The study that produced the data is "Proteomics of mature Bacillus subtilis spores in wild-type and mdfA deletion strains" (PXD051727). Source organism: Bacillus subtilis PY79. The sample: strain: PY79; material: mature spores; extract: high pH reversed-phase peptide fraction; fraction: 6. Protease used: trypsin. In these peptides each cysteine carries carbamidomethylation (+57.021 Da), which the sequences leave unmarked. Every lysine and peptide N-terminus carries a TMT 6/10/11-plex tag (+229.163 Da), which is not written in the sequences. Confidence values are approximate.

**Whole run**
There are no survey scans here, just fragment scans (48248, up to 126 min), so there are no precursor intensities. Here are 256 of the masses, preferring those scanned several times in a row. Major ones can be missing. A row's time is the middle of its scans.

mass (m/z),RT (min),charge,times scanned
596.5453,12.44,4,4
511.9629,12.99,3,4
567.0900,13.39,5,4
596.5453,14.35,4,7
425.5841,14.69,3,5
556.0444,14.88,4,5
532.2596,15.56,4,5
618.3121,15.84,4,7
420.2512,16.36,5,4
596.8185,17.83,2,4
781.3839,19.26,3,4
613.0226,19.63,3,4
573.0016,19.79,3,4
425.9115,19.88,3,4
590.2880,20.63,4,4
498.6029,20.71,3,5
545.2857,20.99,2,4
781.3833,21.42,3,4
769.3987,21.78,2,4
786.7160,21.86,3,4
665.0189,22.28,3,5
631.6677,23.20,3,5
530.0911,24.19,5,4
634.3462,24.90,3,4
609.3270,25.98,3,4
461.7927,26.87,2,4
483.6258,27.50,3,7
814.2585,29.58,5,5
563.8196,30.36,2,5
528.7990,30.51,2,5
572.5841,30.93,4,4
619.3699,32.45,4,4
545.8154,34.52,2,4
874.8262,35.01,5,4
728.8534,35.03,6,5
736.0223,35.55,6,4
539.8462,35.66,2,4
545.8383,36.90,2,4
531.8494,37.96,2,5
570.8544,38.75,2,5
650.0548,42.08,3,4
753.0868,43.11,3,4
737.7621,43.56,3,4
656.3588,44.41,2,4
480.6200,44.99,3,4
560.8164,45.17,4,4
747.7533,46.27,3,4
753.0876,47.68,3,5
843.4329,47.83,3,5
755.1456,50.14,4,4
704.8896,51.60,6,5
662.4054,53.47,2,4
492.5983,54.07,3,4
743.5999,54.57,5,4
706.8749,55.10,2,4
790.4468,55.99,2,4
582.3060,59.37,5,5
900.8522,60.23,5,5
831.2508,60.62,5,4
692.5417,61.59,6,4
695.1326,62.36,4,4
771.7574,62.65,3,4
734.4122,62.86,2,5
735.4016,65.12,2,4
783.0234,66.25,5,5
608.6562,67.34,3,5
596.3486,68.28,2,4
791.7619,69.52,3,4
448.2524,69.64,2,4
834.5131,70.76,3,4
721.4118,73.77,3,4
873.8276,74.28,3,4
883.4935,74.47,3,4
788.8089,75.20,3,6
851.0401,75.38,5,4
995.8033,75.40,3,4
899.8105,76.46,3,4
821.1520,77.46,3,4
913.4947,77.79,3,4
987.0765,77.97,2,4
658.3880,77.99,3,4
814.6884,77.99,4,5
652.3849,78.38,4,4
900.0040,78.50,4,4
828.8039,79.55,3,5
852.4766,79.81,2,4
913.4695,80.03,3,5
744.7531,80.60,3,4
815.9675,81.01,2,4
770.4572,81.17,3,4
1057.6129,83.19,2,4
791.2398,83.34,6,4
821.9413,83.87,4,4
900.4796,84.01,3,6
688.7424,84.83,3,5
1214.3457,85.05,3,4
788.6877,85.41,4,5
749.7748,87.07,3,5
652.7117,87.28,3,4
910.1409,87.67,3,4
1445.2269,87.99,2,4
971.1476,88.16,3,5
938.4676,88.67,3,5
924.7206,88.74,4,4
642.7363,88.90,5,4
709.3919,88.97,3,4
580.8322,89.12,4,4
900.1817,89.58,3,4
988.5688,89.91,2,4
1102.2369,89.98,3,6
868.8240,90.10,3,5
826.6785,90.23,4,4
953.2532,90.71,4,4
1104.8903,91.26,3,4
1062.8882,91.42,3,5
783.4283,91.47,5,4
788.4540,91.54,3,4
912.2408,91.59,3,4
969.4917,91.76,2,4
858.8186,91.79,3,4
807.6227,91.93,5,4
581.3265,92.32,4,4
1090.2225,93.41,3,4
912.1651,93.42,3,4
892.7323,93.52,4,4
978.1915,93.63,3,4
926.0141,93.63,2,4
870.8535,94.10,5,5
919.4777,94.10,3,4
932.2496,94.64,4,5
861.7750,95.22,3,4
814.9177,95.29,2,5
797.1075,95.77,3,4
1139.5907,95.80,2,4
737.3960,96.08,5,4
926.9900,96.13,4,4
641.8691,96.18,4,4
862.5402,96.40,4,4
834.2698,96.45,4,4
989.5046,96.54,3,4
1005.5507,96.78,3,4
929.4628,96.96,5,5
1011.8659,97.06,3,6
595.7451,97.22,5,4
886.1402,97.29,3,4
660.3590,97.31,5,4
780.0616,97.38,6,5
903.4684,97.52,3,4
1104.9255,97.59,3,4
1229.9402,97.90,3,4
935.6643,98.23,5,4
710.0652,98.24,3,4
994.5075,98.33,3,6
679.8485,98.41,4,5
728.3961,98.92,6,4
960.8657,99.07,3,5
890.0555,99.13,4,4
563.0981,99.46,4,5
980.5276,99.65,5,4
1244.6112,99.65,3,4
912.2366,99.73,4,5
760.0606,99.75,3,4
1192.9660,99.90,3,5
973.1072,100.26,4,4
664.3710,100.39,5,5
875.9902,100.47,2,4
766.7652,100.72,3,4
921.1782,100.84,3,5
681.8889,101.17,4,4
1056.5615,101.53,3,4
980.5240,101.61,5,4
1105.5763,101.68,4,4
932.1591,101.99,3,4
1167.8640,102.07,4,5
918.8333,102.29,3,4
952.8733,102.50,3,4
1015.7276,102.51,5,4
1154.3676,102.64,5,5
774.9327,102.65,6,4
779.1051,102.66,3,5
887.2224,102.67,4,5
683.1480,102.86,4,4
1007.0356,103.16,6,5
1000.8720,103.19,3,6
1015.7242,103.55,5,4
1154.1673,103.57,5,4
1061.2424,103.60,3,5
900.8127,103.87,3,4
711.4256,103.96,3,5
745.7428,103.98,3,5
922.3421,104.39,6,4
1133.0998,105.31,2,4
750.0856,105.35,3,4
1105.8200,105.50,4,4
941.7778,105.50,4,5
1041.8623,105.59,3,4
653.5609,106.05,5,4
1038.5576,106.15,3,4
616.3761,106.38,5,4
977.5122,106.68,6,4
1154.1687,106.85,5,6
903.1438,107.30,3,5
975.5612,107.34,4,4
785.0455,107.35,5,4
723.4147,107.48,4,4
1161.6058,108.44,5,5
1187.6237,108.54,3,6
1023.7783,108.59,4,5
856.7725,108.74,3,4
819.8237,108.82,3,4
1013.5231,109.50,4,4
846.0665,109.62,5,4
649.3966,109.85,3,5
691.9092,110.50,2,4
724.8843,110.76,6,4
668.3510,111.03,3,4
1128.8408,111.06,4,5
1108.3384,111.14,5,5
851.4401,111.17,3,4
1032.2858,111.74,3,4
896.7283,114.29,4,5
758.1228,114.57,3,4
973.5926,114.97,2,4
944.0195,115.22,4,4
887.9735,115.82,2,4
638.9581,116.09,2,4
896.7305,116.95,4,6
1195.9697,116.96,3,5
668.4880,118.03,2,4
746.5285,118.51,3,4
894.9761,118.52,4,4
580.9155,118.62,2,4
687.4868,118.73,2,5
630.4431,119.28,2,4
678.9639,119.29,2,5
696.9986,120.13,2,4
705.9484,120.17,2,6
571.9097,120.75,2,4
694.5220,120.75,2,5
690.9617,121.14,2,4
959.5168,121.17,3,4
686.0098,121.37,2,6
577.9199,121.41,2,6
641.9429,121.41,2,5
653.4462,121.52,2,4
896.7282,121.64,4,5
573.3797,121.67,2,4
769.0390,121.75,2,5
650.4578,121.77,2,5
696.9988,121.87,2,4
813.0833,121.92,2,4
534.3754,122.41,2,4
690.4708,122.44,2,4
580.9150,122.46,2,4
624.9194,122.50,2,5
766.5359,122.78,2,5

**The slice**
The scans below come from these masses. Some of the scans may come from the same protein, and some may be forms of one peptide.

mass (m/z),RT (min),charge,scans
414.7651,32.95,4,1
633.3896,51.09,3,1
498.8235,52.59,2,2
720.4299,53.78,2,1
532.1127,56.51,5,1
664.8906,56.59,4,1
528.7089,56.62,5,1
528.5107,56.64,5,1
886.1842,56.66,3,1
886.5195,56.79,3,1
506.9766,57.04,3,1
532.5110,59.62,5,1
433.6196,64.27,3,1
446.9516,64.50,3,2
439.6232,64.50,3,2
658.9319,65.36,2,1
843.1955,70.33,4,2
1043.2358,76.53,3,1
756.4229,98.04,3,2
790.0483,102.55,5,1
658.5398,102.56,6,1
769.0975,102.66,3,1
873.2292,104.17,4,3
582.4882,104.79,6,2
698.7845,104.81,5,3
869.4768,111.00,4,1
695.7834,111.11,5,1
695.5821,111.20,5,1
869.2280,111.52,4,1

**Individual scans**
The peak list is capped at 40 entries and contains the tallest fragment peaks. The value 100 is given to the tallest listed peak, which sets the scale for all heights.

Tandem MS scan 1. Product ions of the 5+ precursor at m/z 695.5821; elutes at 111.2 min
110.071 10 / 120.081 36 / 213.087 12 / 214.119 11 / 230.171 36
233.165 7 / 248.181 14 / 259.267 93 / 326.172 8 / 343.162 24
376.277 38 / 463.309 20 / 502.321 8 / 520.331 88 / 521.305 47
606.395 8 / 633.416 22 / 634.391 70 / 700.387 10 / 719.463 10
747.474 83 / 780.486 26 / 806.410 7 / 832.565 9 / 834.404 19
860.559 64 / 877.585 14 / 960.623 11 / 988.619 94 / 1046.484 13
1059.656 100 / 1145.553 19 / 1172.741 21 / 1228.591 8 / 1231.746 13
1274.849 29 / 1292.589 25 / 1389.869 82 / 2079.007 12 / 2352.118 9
Possible sequences:
* GPHILLQALPDIIEEHPDVMM(+15.99)VFIGSK - 55%
* GPHILLQALPDIIEEHPDVM(+15.99)MVFIGSK - 35%
Protein: Spore coat protein SA (cotSA, P46915)
Fragment assignments (best match): 110.071 H immonium, 120.081 F immonium, 213.087 int PD, 230.171 cleaved tag, 326.172 int LPD, 376.277 y1, 463.309 y2, 502.321 y3-H2O, 520.331 y3, 521.305 b3, 606.395 a4, 633.416 y4, 634.391 b4, 747.474 b5, 780.486 y5, 832.565 a6, 860.559 b6, 960.623 a7, 988.619 b7, 1059.656 b8, 1172.741 b9

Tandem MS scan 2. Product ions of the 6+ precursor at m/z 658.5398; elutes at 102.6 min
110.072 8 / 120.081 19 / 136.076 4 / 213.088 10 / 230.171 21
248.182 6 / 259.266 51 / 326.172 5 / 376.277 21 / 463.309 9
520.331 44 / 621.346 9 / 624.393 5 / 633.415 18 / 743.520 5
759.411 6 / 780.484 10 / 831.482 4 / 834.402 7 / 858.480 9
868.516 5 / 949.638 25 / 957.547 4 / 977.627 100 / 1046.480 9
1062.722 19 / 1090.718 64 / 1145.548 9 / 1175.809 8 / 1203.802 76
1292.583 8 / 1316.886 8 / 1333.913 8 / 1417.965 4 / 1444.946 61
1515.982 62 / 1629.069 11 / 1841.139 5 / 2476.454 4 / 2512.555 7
Possible sequences:
* VKGPHILLQALPDIIEEHPDVM(+15.99)M(+15.99)VFIGSK - 99%
Protein: Spore coat protein SA (cotSA, P46915)
Fragment assignments: 110.072 H immonium, 120.081 F immonium, 213.088 int PD, 230.171 cleaved tag, 326.172 int LPD, 376.277 y1, 463.309 y2, 520.331 y3, 633.415 y4, 743.520 b3, 780.484 y5, 949.638 a5, 977.627 b5, 1062.722 a6, 1090.718 b6, 1175.809 a7, 1203.802 b7, 1316.886 b8, 1444.946 b9, 1515.982 b10, 1629.069 b11, 1841.139 b13

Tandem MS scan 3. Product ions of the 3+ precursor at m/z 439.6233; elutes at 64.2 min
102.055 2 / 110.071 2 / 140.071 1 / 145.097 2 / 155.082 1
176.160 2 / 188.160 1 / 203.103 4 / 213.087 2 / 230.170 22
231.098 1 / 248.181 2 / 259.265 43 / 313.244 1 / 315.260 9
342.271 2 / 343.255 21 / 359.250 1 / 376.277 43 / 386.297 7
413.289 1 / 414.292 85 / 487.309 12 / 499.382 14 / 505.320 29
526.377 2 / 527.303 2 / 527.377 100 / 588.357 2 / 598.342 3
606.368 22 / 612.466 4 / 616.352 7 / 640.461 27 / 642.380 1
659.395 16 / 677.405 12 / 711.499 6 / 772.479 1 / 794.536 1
Possible sequences:
* IALIATEK - 99%
Protein: Spore coat protein SA (cotSA, P46915)
Fragment assignments: 102.055 E immonium, 203.103 int TE-CO, 213.087 int TE-H2O, 230.170 cleaved tag, 231.098 int TE, 315.260 a1, 343.255 b1, 359.250 y1-NH3, 376.277 y1, 386.297 a2, 414.292 b2, 487.309 y2-H2O, 499.382 a3, 505.320 y2, 527.377 b3, 588.357 y3-H2O, 606.368 y3, 612.466 a4, 640.461 b4, 659.395 y4-H2O, 677.405 y4, 711.499 b5, 772.479 y5-H2O, 794.536 b6-H2O

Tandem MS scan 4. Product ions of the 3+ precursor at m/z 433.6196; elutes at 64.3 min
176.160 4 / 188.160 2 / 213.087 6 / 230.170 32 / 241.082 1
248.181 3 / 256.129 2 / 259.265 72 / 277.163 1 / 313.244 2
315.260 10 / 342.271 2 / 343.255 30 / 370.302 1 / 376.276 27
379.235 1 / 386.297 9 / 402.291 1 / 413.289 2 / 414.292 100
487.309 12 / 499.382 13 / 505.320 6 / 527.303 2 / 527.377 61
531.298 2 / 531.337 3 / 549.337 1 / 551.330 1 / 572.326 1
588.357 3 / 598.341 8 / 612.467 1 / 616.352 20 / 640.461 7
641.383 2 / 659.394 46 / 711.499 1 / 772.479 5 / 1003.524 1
Compared with scan 3, this peptide measures about 18.01 Da lighter. The peaks in common include that scan's b1, b2, b3, b4, b5, y1 and y2. Moved by the same mass: that scan's y3 to 588.357, y4 to 659.394.
Possible sequences:
* IALIAT(-18.01)EK - 85%
Protein: Spore coat protein SA (cotSA, P46915)
Fragment assignments: 213.087 int T(-18.01)E, 230.170 cleaved tag, 315.260 a1, 343.255 b1, 376.276 y1, 386.297 a2, 414.292 b2, 487.309 y2-H2O, 499.382 a3, 505.320 y2, 527.377 b3, 588.357 y3, 612.467 a4, 640.461 b4, 641.383 y4-H2O, 659.394 y4, 711.499 b5, 772.479 y5

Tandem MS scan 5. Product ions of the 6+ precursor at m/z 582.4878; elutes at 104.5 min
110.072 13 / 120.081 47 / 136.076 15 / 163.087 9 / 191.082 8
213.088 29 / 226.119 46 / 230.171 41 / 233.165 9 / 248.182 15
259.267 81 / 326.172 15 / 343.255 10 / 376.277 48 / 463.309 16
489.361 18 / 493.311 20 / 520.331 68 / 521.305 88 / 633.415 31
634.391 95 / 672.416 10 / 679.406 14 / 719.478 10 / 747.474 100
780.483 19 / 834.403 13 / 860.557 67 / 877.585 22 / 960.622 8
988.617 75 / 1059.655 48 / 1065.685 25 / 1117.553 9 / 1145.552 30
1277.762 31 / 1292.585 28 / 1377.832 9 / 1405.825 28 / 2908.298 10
Against scan 2, this peptide measures about 456.31 Da lighter. Shared peaks include that scan's y1, y2, y3, y4 and y5. Moved by the same mass: that scan's b5 to 521.305 (b3 here), b6 to 634.391 (b4 here), b7 to 747.474 (b5 here), b8 to 860.557 (b6 here), b9 to 988.617 (b7 here).
Possible sequences:
* GPHILLQALPDIIEEHPDVM(+15.99)M(+15.99)VFIGSK - 90%
Protein: Spore coat protein SA (cotSA, P46915)
Fragment assignments: 110.072 H immonium, 120.081 F immonium, 213.088 int PD, 230.171 cleaved tag, 326.172 int LPD, 376.277 y1, 463.309 y2, 493.311 a3, 520.331 y3, 521.305 b3, 633.415 y4, 634.391 b4, 719.478 a5, 747.474 b5, 780.483 y5, 860.557 b6, 960.622 a7, 988.617 b7, 1059.655 b8

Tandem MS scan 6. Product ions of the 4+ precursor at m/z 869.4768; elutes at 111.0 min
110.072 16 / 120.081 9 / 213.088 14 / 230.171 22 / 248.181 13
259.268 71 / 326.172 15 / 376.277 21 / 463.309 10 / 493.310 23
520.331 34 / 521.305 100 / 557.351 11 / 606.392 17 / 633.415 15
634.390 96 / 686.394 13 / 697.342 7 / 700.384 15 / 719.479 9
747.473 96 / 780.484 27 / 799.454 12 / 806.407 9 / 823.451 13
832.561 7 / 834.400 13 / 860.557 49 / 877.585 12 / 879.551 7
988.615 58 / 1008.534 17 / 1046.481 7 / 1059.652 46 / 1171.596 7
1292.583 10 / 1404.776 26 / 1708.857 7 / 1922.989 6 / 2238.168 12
Possible sequences:
* GPHILLQALPDIIEEHPDVMM(+15.99)VFIGSK picked at isotope +1 - 50%
* GPHILLQALPDIIEEHPDVM(+15.99)MVFIGSK picked at isotope +1 - 40%
Protein: Spore coat protein SA (cotSA, P46915)
Fragment assignments (best match): 110.072 H immonium, 120.081 F immonium, 213.088 int PD, 230.171 cleaved tag, 326.172 int LPD, 376.277 y1, 463.309 y2, 493.310 a3, 520.331 y3, 521.305 b3, 606.392 a4, 633.415 y4, 634.390 b4, 697.342 int PDIIEE, 719.479 a5, 747.473 b5, 780.484 y5, 832.561 a6, 860.557 b6, 879.551 y6, 988.615 b7, 1059.652 b8, 1404.776 y11-CH4SO, 2238.168 y18-CH4SO

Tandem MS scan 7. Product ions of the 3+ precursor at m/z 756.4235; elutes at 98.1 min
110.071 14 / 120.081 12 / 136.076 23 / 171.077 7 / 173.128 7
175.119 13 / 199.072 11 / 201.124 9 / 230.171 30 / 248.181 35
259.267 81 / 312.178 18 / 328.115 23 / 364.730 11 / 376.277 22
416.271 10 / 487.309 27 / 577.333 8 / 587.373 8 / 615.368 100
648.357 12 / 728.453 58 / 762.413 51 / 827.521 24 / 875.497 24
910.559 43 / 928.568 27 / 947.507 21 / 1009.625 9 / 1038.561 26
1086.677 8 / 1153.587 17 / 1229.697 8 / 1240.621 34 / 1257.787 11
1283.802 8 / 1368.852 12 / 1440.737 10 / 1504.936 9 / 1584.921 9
Possible sequences:
* SVAQIVTVSDYIGQTITSR - 99%
Protein: Spore coat protein SA (cotSA, P46915)
Fragment assignments: 136.076 Y immonium, 173.128 int VT-CO, 175.119 y1, 201.124 int VT, 230.171 cleaved tag, 416.271 b2, 487.309 b3, 577.333 y5, 587.373 a4, 615.368 b4, 728.453 b5, 762.413 y7, 827.521 b6, 875.497 y8, 910.559 b7-H2O, 928.568 b7, 1009.625 b8-H2O, 1038.561 y9, 1153.587 y10, 1229.697 b10, 1240.621 y11, 1440.737 y13

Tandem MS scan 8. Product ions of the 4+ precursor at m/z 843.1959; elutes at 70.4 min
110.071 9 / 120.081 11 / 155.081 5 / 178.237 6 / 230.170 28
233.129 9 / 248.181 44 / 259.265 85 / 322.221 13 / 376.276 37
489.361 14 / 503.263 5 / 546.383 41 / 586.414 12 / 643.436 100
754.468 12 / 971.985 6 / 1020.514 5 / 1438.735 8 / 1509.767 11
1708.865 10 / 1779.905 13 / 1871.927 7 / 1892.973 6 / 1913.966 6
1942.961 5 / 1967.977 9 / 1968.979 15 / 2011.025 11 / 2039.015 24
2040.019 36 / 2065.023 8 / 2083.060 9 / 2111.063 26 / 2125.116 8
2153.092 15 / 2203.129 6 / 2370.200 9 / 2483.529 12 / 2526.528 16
Possible sequences: no confident match

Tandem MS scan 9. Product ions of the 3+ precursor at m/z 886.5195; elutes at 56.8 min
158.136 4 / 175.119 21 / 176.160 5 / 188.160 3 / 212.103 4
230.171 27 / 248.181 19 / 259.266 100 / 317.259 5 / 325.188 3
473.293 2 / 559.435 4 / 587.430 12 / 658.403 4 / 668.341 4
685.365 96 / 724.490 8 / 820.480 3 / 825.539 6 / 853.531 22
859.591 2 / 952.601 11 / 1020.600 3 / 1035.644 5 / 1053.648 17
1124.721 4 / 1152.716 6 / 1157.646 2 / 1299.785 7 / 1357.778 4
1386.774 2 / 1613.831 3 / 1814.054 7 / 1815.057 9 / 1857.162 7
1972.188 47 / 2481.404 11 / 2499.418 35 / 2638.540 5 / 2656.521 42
Possible sequences:
* KHEVTVFSIKDPNLADR picked at isotope +1 - 99%
Protein: Spore coat protein SA (cotSA, P46915)
Fragment assignments: 175.119 y1, 212.103 int PN, 230.171 cleaved tag, 325.188 int PNL, 473.293 int KD, 559.435 a1, 587.430 b1, 668.341 y6-NH3, 685.365 y6, 724.490 b2, 825.539 a3, 853.531 b3, 952.601 b4, 1035.644 b5-H2O, 1053.648 b5, 1124.721 a6, 1152.716 b6, 1157.646 y8, 1299.785 b7, 1357.778 y10, 1857.162 b10, 1972.188 b11

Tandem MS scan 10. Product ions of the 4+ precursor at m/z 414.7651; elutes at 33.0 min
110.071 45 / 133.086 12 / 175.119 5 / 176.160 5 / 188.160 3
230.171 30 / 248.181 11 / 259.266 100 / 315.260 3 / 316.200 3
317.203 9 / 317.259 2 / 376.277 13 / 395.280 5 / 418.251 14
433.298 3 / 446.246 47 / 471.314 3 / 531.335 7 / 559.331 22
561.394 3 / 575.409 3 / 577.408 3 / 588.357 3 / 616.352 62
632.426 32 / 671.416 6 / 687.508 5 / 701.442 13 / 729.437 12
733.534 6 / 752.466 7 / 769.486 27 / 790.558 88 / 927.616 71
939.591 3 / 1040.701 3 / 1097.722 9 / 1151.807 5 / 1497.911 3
Possible sequences:
* SELGLHGKK - 99%
Protein: Spore coat protein SA (cotSA, P46915)
Fragment assignments: 110.071 H immonium, 230.171 cleaved tag, 317.203 b1, 376.277 y1, 418.251 a2, 446.246 b2, 531.335 a3, 559.331 b3, 588.357 a4, 616.352 b4, 701.442 a5, 729.437 b5, 733.534 y2, 790.558 y3, 927.616 y4, 1040.701 y5, 1097.722 y6

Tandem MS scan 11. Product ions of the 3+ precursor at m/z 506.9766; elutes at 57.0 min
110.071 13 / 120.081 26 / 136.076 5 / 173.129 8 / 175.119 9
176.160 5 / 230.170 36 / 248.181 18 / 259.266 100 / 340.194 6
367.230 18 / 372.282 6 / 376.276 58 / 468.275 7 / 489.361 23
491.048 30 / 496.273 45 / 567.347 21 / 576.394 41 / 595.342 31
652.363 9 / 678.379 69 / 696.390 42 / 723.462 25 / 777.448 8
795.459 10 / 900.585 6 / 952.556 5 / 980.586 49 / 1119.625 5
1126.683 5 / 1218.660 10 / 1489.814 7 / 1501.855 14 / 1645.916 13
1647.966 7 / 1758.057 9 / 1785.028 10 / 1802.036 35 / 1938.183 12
Possible sequences:
* HEVTVFSIK picked at isotope +1 - 99%
Protein: Spore coat protein SA (cotSA, P46915)
Fragment assignments: 110.071 H immonium, 120.081 F immonium, 230.170 cleaved tag, 367.230 b1, 376.276 y1, 468.275 a2, 489.361 y2, 496.273 b2, 567.347 a3, 576.394 y3, 595.342 b3, 678.379 b4-H2O, 696.390 b4, 723.462 y4, 777.448 b5-H2O, 795.459 b5

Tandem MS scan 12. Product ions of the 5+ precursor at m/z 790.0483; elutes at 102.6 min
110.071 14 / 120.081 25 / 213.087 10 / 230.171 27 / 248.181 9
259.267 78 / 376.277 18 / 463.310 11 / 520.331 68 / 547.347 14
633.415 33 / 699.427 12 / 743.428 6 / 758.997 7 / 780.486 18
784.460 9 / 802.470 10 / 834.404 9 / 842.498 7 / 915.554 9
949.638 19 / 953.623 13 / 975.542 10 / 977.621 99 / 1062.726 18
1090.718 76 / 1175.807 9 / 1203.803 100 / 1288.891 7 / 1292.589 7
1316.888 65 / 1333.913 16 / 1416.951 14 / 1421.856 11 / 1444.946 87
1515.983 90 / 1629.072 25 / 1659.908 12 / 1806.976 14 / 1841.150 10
The same neutral mass as scan 2, at another charge and at about the same time. Recurring here: that scan's b10, b11, b13, y1, y2, y3, y4 and y5.
Possible sequences:
* VKGPHILLQALPDIIEEHPDVM(+15.99)M(+15.99)VFIGSK - 90%
Protein: Spore coat protein SA (cotSA, P46915)
Fragment assignments: 110.071 H immonium, 120.081 F immonium, 213.087 int PD, 230.171 cleaved tag, 376.277 y1, 463.310 y2, 520.331 y3, 633.415 y4, 780.486 y5, 1062.726 a6, 1090.718 b6, 1175.807 a7, 1203.803 b7, 1288.891 a8, 1316.888 b8, 1416.951 a9, 1444.946 b9, 1515.983 b10, 1629.072 b11, 1841.150 b13

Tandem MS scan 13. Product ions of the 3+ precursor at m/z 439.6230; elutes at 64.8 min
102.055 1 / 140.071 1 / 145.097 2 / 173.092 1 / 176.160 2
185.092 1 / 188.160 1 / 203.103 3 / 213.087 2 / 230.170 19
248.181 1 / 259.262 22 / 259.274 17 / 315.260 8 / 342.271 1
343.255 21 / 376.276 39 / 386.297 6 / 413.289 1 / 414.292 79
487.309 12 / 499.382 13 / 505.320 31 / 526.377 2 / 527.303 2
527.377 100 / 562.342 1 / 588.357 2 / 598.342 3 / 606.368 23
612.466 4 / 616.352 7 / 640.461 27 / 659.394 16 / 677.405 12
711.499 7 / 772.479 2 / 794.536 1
The same precursor as scan 3. The peaks in common include that scan's b2, b3, b4, b5, y1, y2, y3 and y4.
Possible sequences:
* IALIATEK - 99%
Protein: Spore coat protein SA (cotSA, P46915)
Fragment assignments: 102.055 E immonium, 145.097 int AT-CO, 173.092 int AT, 230.170 cleaved tag, 315.260 a1, 343.255 b1, 376.276 y1, 386.297 a2, 414.292 b2, 487.309 y2-H2O, 499.382 a3, 505.320 y2, 527.377 b3, 588.357 y3-H2O, 606.368 y3, 612.466 a4, 640.461 b4, 659.394 y4-H2O, 677.405 y4, 711.499 b5, 772.479 y5-H2O, 794.536 b6-H2O

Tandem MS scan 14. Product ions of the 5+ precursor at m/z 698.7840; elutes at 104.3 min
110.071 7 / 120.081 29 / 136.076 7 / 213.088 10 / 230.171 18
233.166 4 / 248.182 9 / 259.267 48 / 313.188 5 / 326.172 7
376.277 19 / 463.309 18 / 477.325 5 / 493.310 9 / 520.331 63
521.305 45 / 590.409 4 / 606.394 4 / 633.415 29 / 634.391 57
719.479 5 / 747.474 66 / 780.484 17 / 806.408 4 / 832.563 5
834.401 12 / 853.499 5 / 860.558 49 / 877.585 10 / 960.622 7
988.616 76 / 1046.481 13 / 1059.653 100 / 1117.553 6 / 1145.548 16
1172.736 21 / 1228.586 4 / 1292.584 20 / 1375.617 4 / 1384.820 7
The same neutral mass as scan 5, in a different charge state and at about the same time. Shared peaks include that scan's b6, b7, b8, y1, y2, y3, y4 and y5.
Possible sequences:
* GPHILLQALPDIIEEHPDVM(+15.99)M(+15.99)VFIGSK - 99%
Protein: Spore coat protein SA (cotSA, P46915)
Fragment assignments: 110.071 H immonium, 120.081 F immonium, 213.088 int PD, 230.171 cleaved tag, 313.188 int LQA, 326.172 int LPD, 376.277 y1, 463.309 y2, 493.310 a3, 520.331 y3, 521.305 b3, 606.394 a4, 633.415 y4, 634.391 b4, 719.479 a5, 747.474 b5, 780.484 y5, 832.563 a6, 860.558 b6, 960.622 a7, 988.616 b7, 1059.653 b8, 1172.736 b9, 1384.820 b11

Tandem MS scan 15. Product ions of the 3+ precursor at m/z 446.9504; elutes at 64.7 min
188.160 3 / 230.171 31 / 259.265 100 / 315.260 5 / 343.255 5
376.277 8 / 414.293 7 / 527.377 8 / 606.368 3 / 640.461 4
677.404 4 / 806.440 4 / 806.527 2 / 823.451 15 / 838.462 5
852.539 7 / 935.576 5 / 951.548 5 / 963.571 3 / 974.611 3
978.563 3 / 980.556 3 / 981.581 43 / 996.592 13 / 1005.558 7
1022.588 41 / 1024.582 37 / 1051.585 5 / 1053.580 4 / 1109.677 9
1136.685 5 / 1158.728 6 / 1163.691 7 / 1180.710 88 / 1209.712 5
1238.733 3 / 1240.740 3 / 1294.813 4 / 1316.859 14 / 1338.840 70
Possible sequences:
* IALIATEK plus a sodium ion in place of a proton (+21.982 Da), site not determined - 40%
Protein: Spore coat protein SA (cotSA, P46915), if the peptide is right
Fragment assignments: 230.171 cleaved tag, 315.260 a1, 343.255 b1, 376.277 y1, 414.293 b2, 527.377 b3, 640.461 b4, 935.576 a7, 963.571 b7, 996.592 y7, 1338.840 prec

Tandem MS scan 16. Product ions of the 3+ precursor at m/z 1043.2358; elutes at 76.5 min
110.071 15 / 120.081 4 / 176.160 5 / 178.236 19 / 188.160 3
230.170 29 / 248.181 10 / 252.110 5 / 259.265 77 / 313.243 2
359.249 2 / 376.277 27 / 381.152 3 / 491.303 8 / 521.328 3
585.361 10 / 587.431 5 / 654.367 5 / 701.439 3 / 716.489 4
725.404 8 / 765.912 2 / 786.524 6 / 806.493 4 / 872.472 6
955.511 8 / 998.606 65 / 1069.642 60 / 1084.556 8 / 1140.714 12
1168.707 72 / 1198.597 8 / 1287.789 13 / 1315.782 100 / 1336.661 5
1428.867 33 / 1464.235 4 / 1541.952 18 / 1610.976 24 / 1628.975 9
Possible sequences:
* KQAPDAVFILSVHNEM(+15.99)FAYDK picked at isotope +1 - 95%
Protein: Spore coat protein SA (cotSA, P46915)
Fragment assignments: 110.071 H immonium, 120.081 F immonium, 230.170 cleaved tag, 252.110 int HN, 359.249 y1-NH3, 376.277 y1, 381.152 int HNE, 491.303 y2, 587.431 b1, 654.367 y3, 725.404 y4, 786.524 b3, 872.472 y5, 955.511 y6-CH4SO, 998.606 b5, 1069.642 b6, 1084.556 y7-CH4SO, 1140.714 a7, 1168.707 b7, 1198.597 y8-CH4SO, 1287.789 a8, 1315.782 b8, 1428.867 b9, 1541.952 b10, 1610.976 b11-H2O, 1628.975 b11

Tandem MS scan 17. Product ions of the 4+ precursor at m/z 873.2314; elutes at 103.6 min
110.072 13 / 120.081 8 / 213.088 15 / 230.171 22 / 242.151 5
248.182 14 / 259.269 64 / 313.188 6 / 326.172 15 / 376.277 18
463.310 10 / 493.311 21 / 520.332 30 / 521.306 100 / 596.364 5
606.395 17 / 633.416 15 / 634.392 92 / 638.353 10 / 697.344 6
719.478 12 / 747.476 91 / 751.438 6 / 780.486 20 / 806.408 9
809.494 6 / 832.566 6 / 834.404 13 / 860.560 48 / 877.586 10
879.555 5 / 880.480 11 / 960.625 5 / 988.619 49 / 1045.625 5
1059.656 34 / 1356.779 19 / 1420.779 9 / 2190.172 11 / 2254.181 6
The same neutral mass as scan 14, at another charge. The peaks in common include that scan's b6, b7, b8, y1, y2, y3, y4 and y5.
Possible sequences:
* GPHILLQALPDIIEEHPDVM(+15.99)M(+15.99)VFIGSK - 90%
Protein: Spore coat protein SA (cotSA, P46915)
Fragment assignments: 110.072 H immonium, 120.081 F immonium, 213.088 int PD, 230.171 cleaved tag, 242.151 int LQ, 313.188 int LQA, 326.172 int LPD, 376.277 y1, 463.310 y2, 493.311 a3, 520.332 y3, 521.306 b3, 606.395 a4, 633.416 y4, 634.392 b4, 697.344 int PDIIEE, 719.478 a5, 747.476 b5, 780.486 y5, 832.566 a6, 860.560 b6, 879.555 y6, 960.625 a7, 988.619 b7, 1059.656 b8, 1420.779 y11-CH4SO, 2254.181 y18-CH4SO

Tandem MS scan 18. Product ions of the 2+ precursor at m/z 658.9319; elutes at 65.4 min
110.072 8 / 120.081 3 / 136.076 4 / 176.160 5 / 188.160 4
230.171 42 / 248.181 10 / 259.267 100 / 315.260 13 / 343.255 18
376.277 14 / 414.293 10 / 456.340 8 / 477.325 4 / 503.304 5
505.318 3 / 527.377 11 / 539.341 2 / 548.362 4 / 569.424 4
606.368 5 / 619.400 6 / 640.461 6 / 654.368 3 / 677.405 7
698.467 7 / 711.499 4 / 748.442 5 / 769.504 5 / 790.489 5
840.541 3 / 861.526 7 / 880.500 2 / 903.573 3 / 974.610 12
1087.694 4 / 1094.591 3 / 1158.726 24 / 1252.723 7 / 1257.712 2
The same neutral mass as scan 3, at another charge. The peaks in common include that scan's b2, b3, b4, b5, y1, y2, y3 and y4.
Possible sequences:
* IALIATEK - 99%
Protein: Spore coat protein SA (cotSA, P46915)
Fragment assignments: 230.171 cleaved tag, 315.260 a1, 343.255 b1, 376.277 y1, 414.293 b2, 505.318 y2, 527.377 b3, 606.368 y3, 640.461 b4, 677.405 y4, 711.499 b5, 790.489 y5, 903.573 y6, 974.610 y7
Looks chimeric with: LILEAATK/2 at m/z 658.93, with 456.340 b2, 477.325 y2, 548.362 y3, 569.424 b3, 619.400 y4, 698.467 b4, 748.442 y5, 769.504 b5, 840.541 b6, 861.526 y6

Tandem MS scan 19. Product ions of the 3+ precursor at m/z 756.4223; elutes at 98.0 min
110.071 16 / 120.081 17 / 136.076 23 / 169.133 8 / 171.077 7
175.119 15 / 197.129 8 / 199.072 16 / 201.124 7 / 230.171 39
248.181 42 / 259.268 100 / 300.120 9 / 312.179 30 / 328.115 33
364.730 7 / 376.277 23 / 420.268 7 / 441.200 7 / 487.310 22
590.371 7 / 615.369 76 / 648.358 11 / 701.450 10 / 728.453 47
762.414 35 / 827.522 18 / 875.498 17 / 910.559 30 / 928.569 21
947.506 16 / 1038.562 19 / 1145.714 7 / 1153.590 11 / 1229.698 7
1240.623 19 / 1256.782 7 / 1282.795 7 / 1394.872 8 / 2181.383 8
Same precursor as scan 7 and at about the same time. The peaks in common include scan 7's b7, b10, y1, y7, y8, y9, y10 and y11.
Possible sequences:
* SVAQIVTVSDYIGQTITSR - 99%
Protein: Spore coat protein SA (cotSA, P46915)
Fragment assignments: 136.076 Y immonium, 175.119 y1, 201.124 int VT, 230.171 cleaved tag, 487.310 b3, 615.369 b4, 728.453 b5, 762.414 y7, 827.522 b6, 875.498 y8, 910.559 b7-H2O, 928.569 b7, 1038.562 y9, 1153.590 y10, 1229.698 b10, 1240.623 y11

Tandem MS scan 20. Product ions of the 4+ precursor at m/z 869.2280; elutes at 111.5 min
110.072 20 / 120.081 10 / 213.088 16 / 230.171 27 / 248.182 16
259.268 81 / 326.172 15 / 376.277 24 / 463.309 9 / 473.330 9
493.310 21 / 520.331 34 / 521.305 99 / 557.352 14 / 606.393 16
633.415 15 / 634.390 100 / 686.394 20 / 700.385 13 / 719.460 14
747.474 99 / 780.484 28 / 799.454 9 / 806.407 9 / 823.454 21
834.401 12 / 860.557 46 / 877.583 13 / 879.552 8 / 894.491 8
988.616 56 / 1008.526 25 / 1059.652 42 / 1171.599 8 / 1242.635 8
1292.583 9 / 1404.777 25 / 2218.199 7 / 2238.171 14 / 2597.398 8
Against scan 5, the neutral mass is about 16.00 Da lighter. The peaks in common include scan 5's b6, b7, b8, y1, y2, y3, y4 and y5.
Possible sequences:
* GPHILLQALPDIIEEHPDVMM(+15.99)VFIGSK - 55%
* GPHILLQALPDIIEEHPDVM(+15.99)MVFIGSK - 45%
Protein: Spore coat protein SA (cotSA, P46915)
Fragment assignments (best match): 110.072 H immonium, 120.081 F immonium, 213.088 int PD, 230.171 cleaved tag, 326.172 int LPD, 376.277 y1, 463.309 y2, 493.310 a3, 520.331 y3, 521.305 b3, 606.393 a4, 633.415 y4, 634.390 b4, 747.474 b5, 780.484 y5, 860.557 b6, 879.552 y6, 988.616 b7, 1059.652 b8, 1404.777 y11-CH4SO, 2218.199 b18, 2238.171 y18-CH4SO

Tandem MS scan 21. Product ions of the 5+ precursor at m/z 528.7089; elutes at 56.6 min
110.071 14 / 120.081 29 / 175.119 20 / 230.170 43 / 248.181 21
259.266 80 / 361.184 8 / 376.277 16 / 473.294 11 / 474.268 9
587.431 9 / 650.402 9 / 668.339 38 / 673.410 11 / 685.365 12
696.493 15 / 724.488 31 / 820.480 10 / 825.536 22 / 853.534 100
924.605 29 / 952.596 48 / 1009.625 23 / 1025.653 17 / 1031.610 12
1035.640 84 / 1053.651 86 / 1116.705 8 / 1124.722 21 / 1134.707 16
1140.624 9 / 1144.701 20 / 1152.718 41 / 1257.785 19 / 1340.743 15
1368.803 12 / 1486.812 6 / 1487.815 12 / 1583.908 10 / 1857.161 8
Possible sequences:
* KHEVTVFSIKDPN(-17.03)LADR - 70%
Protein: Spore coat protein SA (cotSA, P46915), if the peptide is right
Fragment assignments: 110.071 H immonium, 120.081 F immonium, 175.119 y1, 230.170 cleaved tag, 361.184 y3, 473.294 int KD, 474.268 y4, 587.431 b1, 650.402 b7^2, 668.339 y6, 673.410 int SIKD, 696.493 a2, 724.488 b2, 825.536 a3, 853.534 b3, 924.605 a4, 952.596 b4, 1025.653 a5, 1035.640 b5-H2O, 1053.651 b5, 1124.722 a6, 1134.707 b6-H2O, 1140.624 y8, 1152.718 b6, 1340.743 y10, 1368.803 b8-H2O, 1487.815 y11, 1857.161 b10

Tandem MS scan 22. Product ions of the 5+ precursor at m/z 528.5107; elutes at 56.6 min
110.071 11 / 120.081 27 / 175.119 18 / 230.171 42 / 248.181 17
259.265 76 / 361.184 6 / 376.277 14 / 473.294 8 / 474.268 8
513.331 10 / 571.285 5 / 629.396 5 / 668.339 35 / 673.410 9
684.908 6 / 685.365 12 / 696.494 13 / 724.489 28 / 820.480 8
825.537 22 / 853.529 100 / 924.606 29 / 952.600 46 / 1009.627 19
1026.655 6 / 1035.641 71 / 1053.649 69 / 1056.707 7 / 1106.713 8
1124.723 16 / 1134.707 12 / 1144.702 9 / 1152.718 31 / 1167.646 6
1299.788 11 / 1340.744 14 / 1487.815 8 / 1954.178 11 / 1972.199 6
Possible sequences:
* KHEVTVFS(-18.01)IKDPNLADR - 85%
Protein: Spore coat protein SA (cotSA, P46915)
Fragment assignments: 110.071 H immonium, 120.081 F immonium, 175.119 y1, 230.171 cleaved tag, 361.184 y3, 473.294 int KD, 474.268 y4, 571.285 y5-NH3, 668.339 y6-NH3, 684.908 b8^2, 685.365 y6, 696.494 a2, 724.489 b2, 825.537 a3, 853.529 b3, 924.606 a4, 952.600 b4, 1035.641 b5-H2O, 1053.649 b5, 1124.723 a6, 1134.707 b6-H2O, 1152.718 b6, 1299.788 b7, 1954.178 b11

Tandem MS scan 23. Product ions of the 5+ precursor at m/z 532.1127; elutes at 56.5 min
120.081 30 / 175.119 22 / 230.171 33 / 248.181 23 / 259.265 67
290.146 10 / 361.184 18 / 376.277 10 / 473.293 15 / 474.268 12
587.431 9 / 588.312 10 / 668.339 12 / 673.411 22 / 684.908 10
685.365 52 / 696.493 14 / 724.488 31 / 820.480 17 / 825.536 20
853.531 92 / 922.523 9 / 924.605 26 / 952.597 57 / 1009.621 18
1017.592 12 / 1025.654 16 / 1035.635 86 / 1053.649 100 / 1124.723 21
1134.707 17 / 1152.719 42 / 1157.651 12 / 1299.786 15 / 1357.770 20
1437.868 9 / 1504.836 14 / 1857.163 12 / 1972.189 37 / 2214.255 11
Compared with scan 22, the neutral mass is about 18.01 Da heavier. The peaks in common include scan 22's b4, b5, b6, b7, y1, y3, y4 and y6. Moved by the same mass: that scan's b11 to 1972.189.
Possible sequences:
* KHEVTVFSIKDPNLADR - 99%
Protein: Spore coat protein SA (cotSA, P46915)
Fragment assignments: 120.081 F immonium, 175.119 y1, 230.171 cleaved tag, 290.146 y2, 361.184 y3, 473.293 int KD, 474.268 y4, 587.431 b1, 588.312 y5, 668.339 y6-NH3, 673.411 int SIKD, 684.908 b8-H2O^2, 685.365 y6, 696.493 a2, 724.488 b2, 825.536 a3, 853.531 b3, 924.605 a4, 952.597 b4, 1025.654 a5, 1035.635 b5-H2O, 1053.649 b5, 1124.723 a6, 1134.707 b6-H2O, 1152.719 b6, 1157.651 y8, 1299.786 b7, 1357.770 y10, 1504.836 y11, 1857.163 b10, 1972.189 b11

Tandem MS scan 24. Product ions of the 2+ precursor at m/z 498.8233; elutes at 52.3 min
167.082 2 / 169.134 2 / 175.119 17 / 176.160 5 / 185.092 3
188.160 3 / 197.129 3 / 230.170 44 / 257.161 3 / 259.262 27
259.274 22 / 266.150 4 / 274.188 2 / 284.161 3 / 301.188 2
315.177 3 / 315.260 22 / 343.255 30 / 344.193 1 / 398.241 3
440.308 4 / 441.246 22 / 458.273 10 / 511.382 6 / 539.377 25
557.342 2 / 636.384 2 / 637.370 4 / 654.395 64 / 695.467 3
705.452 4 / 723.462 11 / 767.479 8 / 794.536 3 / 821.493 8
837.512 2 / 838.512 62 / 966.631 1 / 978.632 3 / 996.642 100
Possible sequences:
* LPVPSVR - 99%
Protein: Spore coat protein SA (cotSA, P46915)
Fragment assignments: 167.082 int PS-H2O, 169.134 int PV-CO, 175.119 y1, 185.092 int PS, 197.129 int PV, 230.170 cleaved tag, 257.161 y2-NH3, 266.150 int VPS-H2O, 274.188 y2, 284.161 int VPS, 315.260 a1, 343.255 b1, 344.193 y3-NH3, 440.308 b2, 441.246 y4-NH3, 458.273 y4, 511.382 a3, 539.377 b3, 557.342 y5, 636.384 y6-H2O, 637.370 y6-NH3, 654.395 y6, 695.467 a5, 705.452 b5-H2O, 723.462 b5, 996.642 prec

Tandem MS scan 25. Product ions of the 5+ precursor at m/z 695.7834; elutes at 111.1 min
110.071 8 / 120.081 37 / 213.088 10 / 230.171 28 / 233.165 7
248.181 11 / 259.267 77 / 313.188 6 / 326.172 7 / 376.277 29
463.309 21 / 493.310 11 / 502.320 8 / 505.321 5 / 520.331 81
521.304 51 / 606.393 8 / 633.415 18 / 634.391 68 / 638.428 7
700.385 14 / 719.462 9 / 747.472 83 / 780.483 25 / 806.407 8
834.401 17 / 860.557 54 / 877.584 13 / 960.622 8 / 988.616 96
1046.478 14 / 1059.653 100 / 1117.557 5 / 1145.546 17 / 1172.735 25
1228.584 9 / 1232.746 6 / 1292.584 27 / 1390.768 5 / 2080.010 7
Possible sequences:
* GPHILLQALPDIIEEHPDVMM(+15.99)VFIGSK picked at isotope +1 - 50%
* GPHILLQALPDIIEEHPDVM(+15.99)MVFIGSK picked at isotope +1 - 35%
Protein: Spore coat protein SA (cotSA, P46915)
Fragment assignments (best match): 110.071 H immonium, 120.081 F immonium, 213.088 int PD, 230.171 cleaved tag, 313.188 int LQA, 326.172 int LPD, 376.277 y1, 463.309 y2, 493.310 a3, 502.320 y3-H2O, 520.331 y3, 521.304 b3, 606.393 a4, 633.415 y4, 634.391 b4, 747.472 b5, 780.483 y5, 860.557 b6, 960.622 a7, 988.616 b7, 1059.653 b8, 1172.735 b9

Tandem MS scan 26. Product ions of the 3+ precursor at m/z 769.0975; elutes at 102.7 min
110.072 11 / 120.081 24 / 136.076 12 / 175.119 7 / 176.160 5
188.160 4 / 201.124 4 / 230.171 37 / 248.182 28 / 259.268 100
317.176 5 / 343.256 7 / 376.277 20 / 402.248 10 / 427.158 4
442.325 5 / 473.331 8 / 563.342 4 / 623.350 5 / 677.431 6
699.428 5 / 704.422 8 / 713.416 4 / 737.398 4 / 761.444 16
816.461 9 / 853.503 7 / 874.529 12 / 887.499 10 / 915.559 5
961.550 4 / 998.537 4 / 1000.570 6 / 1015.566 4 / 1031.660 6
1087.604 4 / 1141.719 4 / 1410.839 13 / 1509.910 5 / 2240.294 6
Possible sequences:
* LVFN(+0.98)GISGSAIQASIVDIGGR picked at isotope +1 - 90%
Protein: L-arabinose isomerase (araA, P94523)
Fragment assignments: 120.081 F immonium, 175.119 y1, 230.171 cleaved tag, 343.256 b1, 402.248 y4, 442.325 b2, 704.422 b4, 761.444 b5, 816.461 y8, 874.529 b6, 887.499 y9, 998.537 y10-NH3, 1000.570 b8-H2O, 1015.566 y10, 1087.604 b9-H2O

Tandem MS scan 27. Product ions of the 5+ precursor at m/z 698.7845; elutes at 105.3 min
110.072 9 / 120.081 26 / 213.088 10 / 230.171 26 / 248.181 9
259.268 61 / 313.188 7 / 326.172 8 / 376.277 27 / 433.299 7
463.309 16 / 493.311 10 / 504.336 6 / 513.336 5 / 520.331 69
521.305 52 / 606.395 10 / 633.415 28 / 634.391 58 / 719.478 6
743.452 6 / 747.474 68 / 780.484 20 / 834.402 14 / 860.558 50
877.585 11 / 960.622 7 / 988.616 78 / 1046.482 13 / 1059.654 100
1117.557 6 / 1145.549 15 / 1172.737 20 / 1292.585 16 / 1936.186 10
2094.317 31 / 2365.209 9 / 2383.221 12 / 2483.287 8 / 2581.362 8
Same precursor as scan 14. Shared peaks include scan 14's b7, b8, b9, y1, y2, y3, y4 and y5.
Possible sequences:
* GPHILLQALPDIIEEHPDVM(+15.99)M(+15.99)VFIGSK - 90%
Protein: Spore coat protein SA (cotSA, P46915)
Fragment assignments: 110.072 H immonium, 120.081 F immonium, 213.088 int PD, 230.171 cleaved tag, 313.188 int LQA, 326.172 int LPD, 376.277 y1, 463.309 y2, 493.311 a3, 520.331 y3, 521.305 b3, 606.395 a4, 633.415 y4, 634.391 b4, 719.478 a5, 747.474 b5, 780.484 y5, 860.558 b6, 960.622 a7, 988.616 b7, 1059.654 b8, 1172.737 b9

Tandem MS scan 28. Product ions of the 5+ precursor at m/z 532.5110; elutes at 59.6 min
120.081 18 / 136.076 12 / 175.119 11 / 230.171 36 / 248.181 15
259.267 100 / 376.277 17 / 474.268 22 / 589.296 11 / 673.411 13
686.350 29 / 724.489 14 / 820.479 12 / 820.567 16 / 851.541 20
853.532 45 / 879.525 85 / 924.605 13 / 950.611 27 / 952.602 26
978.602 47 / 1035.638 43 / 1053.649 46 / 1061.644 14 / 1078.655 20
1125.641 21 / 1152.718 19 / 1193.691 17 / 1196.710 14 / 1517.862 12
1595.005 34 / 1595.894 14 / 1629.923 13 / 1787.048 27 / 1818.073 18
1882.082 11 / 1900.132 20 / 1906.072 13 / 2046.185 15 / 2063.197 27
Possible sequences:
* KHEVTVFSIKDPN(+0.98)LADR picked at isotope +1 - 70%
Protein: Spore coat protein SA (cotSA, P46915), if the peptide is right
Fragment assignments: 120.081 F immonium, 175.119 y1, 230.171 cleaved tag, 474.268 y4, 589.296 y5, 673.411 int SIKD, 686.350 y6, 724.489 b2, 853.532 b3, 924.605 a4, 952.602 b4, 1035.638 b5-H2O, 1053.649 b5, 1152.718 b6

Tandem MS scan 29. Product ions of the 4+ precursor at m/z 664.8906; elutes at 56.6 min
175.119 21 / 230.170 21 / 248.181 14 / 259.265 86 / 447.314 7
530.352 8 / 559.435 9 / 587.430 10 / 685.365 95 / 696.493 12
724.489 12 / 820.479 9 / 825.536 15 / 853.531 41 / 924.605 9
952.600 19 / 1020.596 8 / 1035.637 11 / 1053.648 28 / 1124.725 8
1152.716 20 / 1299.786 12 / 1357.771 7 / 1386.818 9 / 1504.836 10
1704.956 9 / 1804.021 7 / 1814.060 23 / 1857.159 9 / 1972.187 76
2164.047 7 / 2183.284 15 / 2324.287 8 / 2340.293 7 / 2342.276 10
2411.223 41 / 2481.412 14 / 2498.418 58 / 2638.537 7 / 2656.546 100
Same neutral mass as scan 23, in a different charge state and at about the same time. Recurring here: scan 23's b6, b7, b10, b11, y1, y6, y10 and y11.
Possible sequences:
* KHEVTVFSIKDPNLADR - 99%
Protein: Spore coat protein SA (cotSA, P46915)
Fragment assignments: 175.119 y1, 230.170 cleaved tag, 559.435 a1, 587.430 b1, 685.365 y6, 696.493 a2, 724.489 b2, 825.536 a3, 853.531 b3, 924.605 a4, 952.600 b4, 1035.637 b5-H2O, 1053.648 b5, 1124.725 a6, 1152.716 b6, 1299.786 b7, 1357.771 y10, 1386.818 b8, 1504.836 y11, 1704.956 y13, 1804.021 y14, 1857.159 b10, 1972.187 b11, 2183.284 b13, 2656.546 prec

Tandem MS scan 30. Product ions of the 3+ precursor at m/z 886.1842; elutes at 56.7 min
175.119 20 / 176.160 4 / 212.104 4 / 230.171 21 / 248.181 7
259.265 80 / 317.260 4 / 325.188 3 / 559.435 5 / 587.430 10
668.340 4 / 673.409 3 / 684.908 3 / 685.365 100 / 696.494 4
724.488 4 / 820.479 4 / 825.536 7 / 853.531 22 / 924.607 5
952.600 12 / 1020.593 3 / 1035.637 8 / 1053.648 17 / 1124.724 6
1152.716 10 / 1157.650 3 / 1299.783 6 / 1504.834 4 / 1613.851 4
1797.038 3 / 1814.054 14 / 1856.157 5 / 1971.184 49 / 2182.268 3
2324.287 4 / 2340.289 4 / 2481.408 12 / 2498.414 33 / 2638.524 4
Same neutral mass as scan 29, at another charge and at about the same time. The peaks in common include scan 29's b3, b4, b5, b6, b7, y1, y6 and y11.
Possible sequences:
* KHEVTVFSIKDPNLADR - 99%
Protein: Spore coat protein SA (cotSA, P46915)
Fragment assignments: 175.119 y1, 212.104 int PN, 230.171 cleaved tag, 325.188 int PNL, 559.435 a1, 587.430 b1, 668.340 y6-NH3, 673.409 int SIKD, 684.908 b8-H2O^2, 685.365 y6, 696.494 a2, 724.488 b2, 825.536 a3, 853.531 b3, 924.607 a4, 952.600 b4, 1035.637 b5-H2O, 1053.648 b5, 1124.724 a6, 1152.716 b6, 1157.650 y8, 1299.783 b7, 1504.834 y11

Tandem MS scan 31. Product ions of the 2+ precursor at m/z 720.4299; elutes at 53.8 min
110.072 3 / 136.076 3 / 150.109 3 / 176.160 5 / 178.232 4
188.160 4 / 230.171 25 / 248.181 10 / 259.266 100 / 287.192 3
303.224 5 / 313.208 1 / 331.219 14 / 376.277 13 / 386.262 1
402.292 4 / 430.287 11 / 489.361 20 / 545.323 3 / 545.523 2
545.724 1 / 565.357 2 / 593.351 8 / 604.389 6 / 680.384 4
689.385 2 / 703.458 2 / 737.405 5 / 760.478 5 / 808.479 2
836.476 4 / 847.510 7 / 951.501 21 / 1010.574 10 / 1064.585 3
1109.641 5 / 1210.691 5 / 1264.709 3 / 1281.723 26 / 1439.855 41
Possible sequences:
* TVYSGVDLK - 99%
Protein: Spore coat protein SA (cotSA, P46915)
Fragment assignments: 136.076 Y immonium, 230.171 cleaved tag, 303.224 a1, 331.219 b1, 376.277 y1, 402.292 a2, 430.287 b2, 489.361 y2, 565.357 a3, 593.351 b3, 604.389 y3, 680.384 b4, 703.458 y4, 737.405 b5, 760.478 y5, 808.479 a6, 836.476 b6, 847.510 y6, 951.501 b7, 1010.574 y7, 1064.585 b8, 1109.641 y8, 1439.855 prec

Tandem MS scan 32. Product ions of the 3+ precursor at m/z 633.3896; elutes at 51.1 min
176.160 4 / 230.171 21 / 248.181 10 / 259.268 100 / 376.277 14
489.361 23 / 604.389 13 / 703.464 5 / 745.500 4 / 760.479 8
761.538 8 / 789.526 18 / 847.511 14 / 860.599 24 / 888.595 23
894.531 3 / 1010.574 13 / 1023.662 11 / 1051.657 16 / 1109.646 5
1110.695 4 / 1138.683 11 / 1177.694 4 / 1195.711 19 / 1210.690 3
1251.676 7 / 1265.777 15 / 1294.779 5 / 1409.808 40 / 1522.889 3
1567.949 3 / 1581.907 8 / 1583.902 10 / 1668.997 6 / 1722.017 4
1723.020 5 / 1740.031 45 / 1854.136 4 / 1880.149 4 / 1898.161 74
Compared with scan 31, the neutral mass is about 458.30 Da heavier. Shared peaks include that scan's y1, y2, y3, y4, y5, y6, y7 and y8. Shifted by that mass: scan 31's b1 to 789.526 (b3 here), b2 to 888.595 (b4 here), b3 to 1051.657 (b5 here), b4 to 1138.683 (b6 here), b5 to 1195.711 (b7 here).
Possible sequences:
* TKTVYSGVDLK - 99%
Protein: Spore coat protein SA (cotSA, P46915)
Fragment assignments: 230.171 cleaved tag, 376.277 y1, 489.361 y2, 604.389 y3, 703.464 y4, 760.479 y5, 789.526 b3, 847.511 y6, 860.599 a4, 888.595 b4, 1010.574 y7, 1023.662 a5, 1051.657 b5, 1109.646 y8, 1110.695 a6, 1138.683 b6, 1177.694 b7-H2O, 1195.711 b7, 1210.690 y9, 1294.779 b8, 1409.808 b9, 1522.889 b10, 1567.949 y10, 1898.161 prec

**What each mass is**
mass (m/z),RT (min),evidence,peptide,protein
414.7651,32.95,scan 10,SELGLHGKK,cotSA
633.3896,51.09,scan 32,TKTVYSGVDLK,cotSA
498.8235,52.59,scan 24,LPVPSVR,cotSA
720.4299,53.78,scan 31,TVYSGVDLK,cotSA
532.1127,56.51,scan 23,KHEVTVFSIKDPNLADR,cotSA
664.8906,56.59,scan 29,KHEVTVFSIKDPNLADR,cotSA
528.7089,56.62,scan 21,KHEVTVFSIKDPN(-17.03)LADR (uncertain),"cotSA, if the peptide is right"
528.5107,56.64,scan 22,KHEVTVFS(-18.01)IKDPNLADR,cotSA
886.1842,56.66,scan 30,KHEVTVFSIKDPNLADR,cotSA
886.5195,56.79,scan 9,KHEVTVFSIKDPNLADR picked at isotope +1,cotSA
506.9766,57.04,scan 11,HEVTVFSIK picked at isotope +1,cotSA
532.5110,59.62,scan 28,KHEVTVFSIKDPN(+0.98)LADR picked at isotope +1 (uncertain),"cotSA, if the peptide is right"
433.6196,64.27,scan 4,IALIAT(-18.01)EK,cotSA
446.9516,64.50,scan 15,IALIATEK with a sodium ion in place of a proton (+21.982 Da) (unlocalised) (only a guess),"cotSA, if the peptide is right"
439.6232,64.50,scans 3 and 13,IALIATEK,cotSA
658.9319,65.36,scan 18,IALIATEK,cotSA
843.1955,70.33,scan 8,unknown,-
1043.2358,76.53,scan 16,KQAPDAVFILSVHNEM(+15.99)FAYDK picked at isotope +1,cotSA
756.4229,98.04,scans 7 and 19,SVAQIVTVSDYIGQTITSR,cotSA
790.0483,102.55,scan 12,VKGPHILLQALPDIIEEHPDVM(+15.99)M(+15.99)VFIGSK,cotSA
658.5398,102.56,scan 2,VKGPHILLQALPDIIEEHPDVM(+15.99)M(+15.99)VFIGSK,cotSA
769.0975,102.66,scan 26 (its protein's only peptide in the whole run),LVFN(+0.98)GISGSAIQASIVDIGGR picked at isotope +1,araA (rests on one peptide)
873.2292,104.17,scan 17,GPHILLQALPDIIEEHPDVM(+15.99)M(+15.99)VFIGSK,cotSA
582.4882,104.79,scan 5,GPHILLQALPDIIEEHPDVM(+15.99)M(+15.99)VFIGSK,cotSA
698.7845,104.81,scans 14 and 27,GPHILLQALPDIIEEHPDVM(+15.99)M(+15.99)VFIGSK,cotSA
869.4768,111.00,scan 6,GPHILLQALPDIIEEHPDVMM(+15.99)VFIGSK picked at isotope +1 (site uncertain),cotSA
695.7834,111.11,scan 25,GPHILLQALPDIIEEHPDVMM(+15.99)VFIGSK picked at isotope +1 (site uncertain),cotSA
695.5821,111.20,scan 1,GPHILLQALPDIIEEHPDVMM(+15.99)VFIGSK (site uncertain),cotSA
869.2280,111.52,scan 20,GPHILLQALPDIIEEHPDVMM(+15.99)VFIGSK (site uncertain),cotSA

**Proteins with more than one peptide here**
- Scans 1, 2, 3, 4, 5, 6, 7, 9, 10, 11, 12, 13, 14, 16, 17, 18, 19, 20, 22, 23, 24, 25, 27, 29, 30, 31 and 32: 11 peptides of Spore coat protein SA (cotSA, P46915). These scans cover residues 3-17, 35-51, 97-117, 129-147, 155-165, 184-192 and 203-231 of its 377 residues. Scans 15, 21 and 28 may belong here too.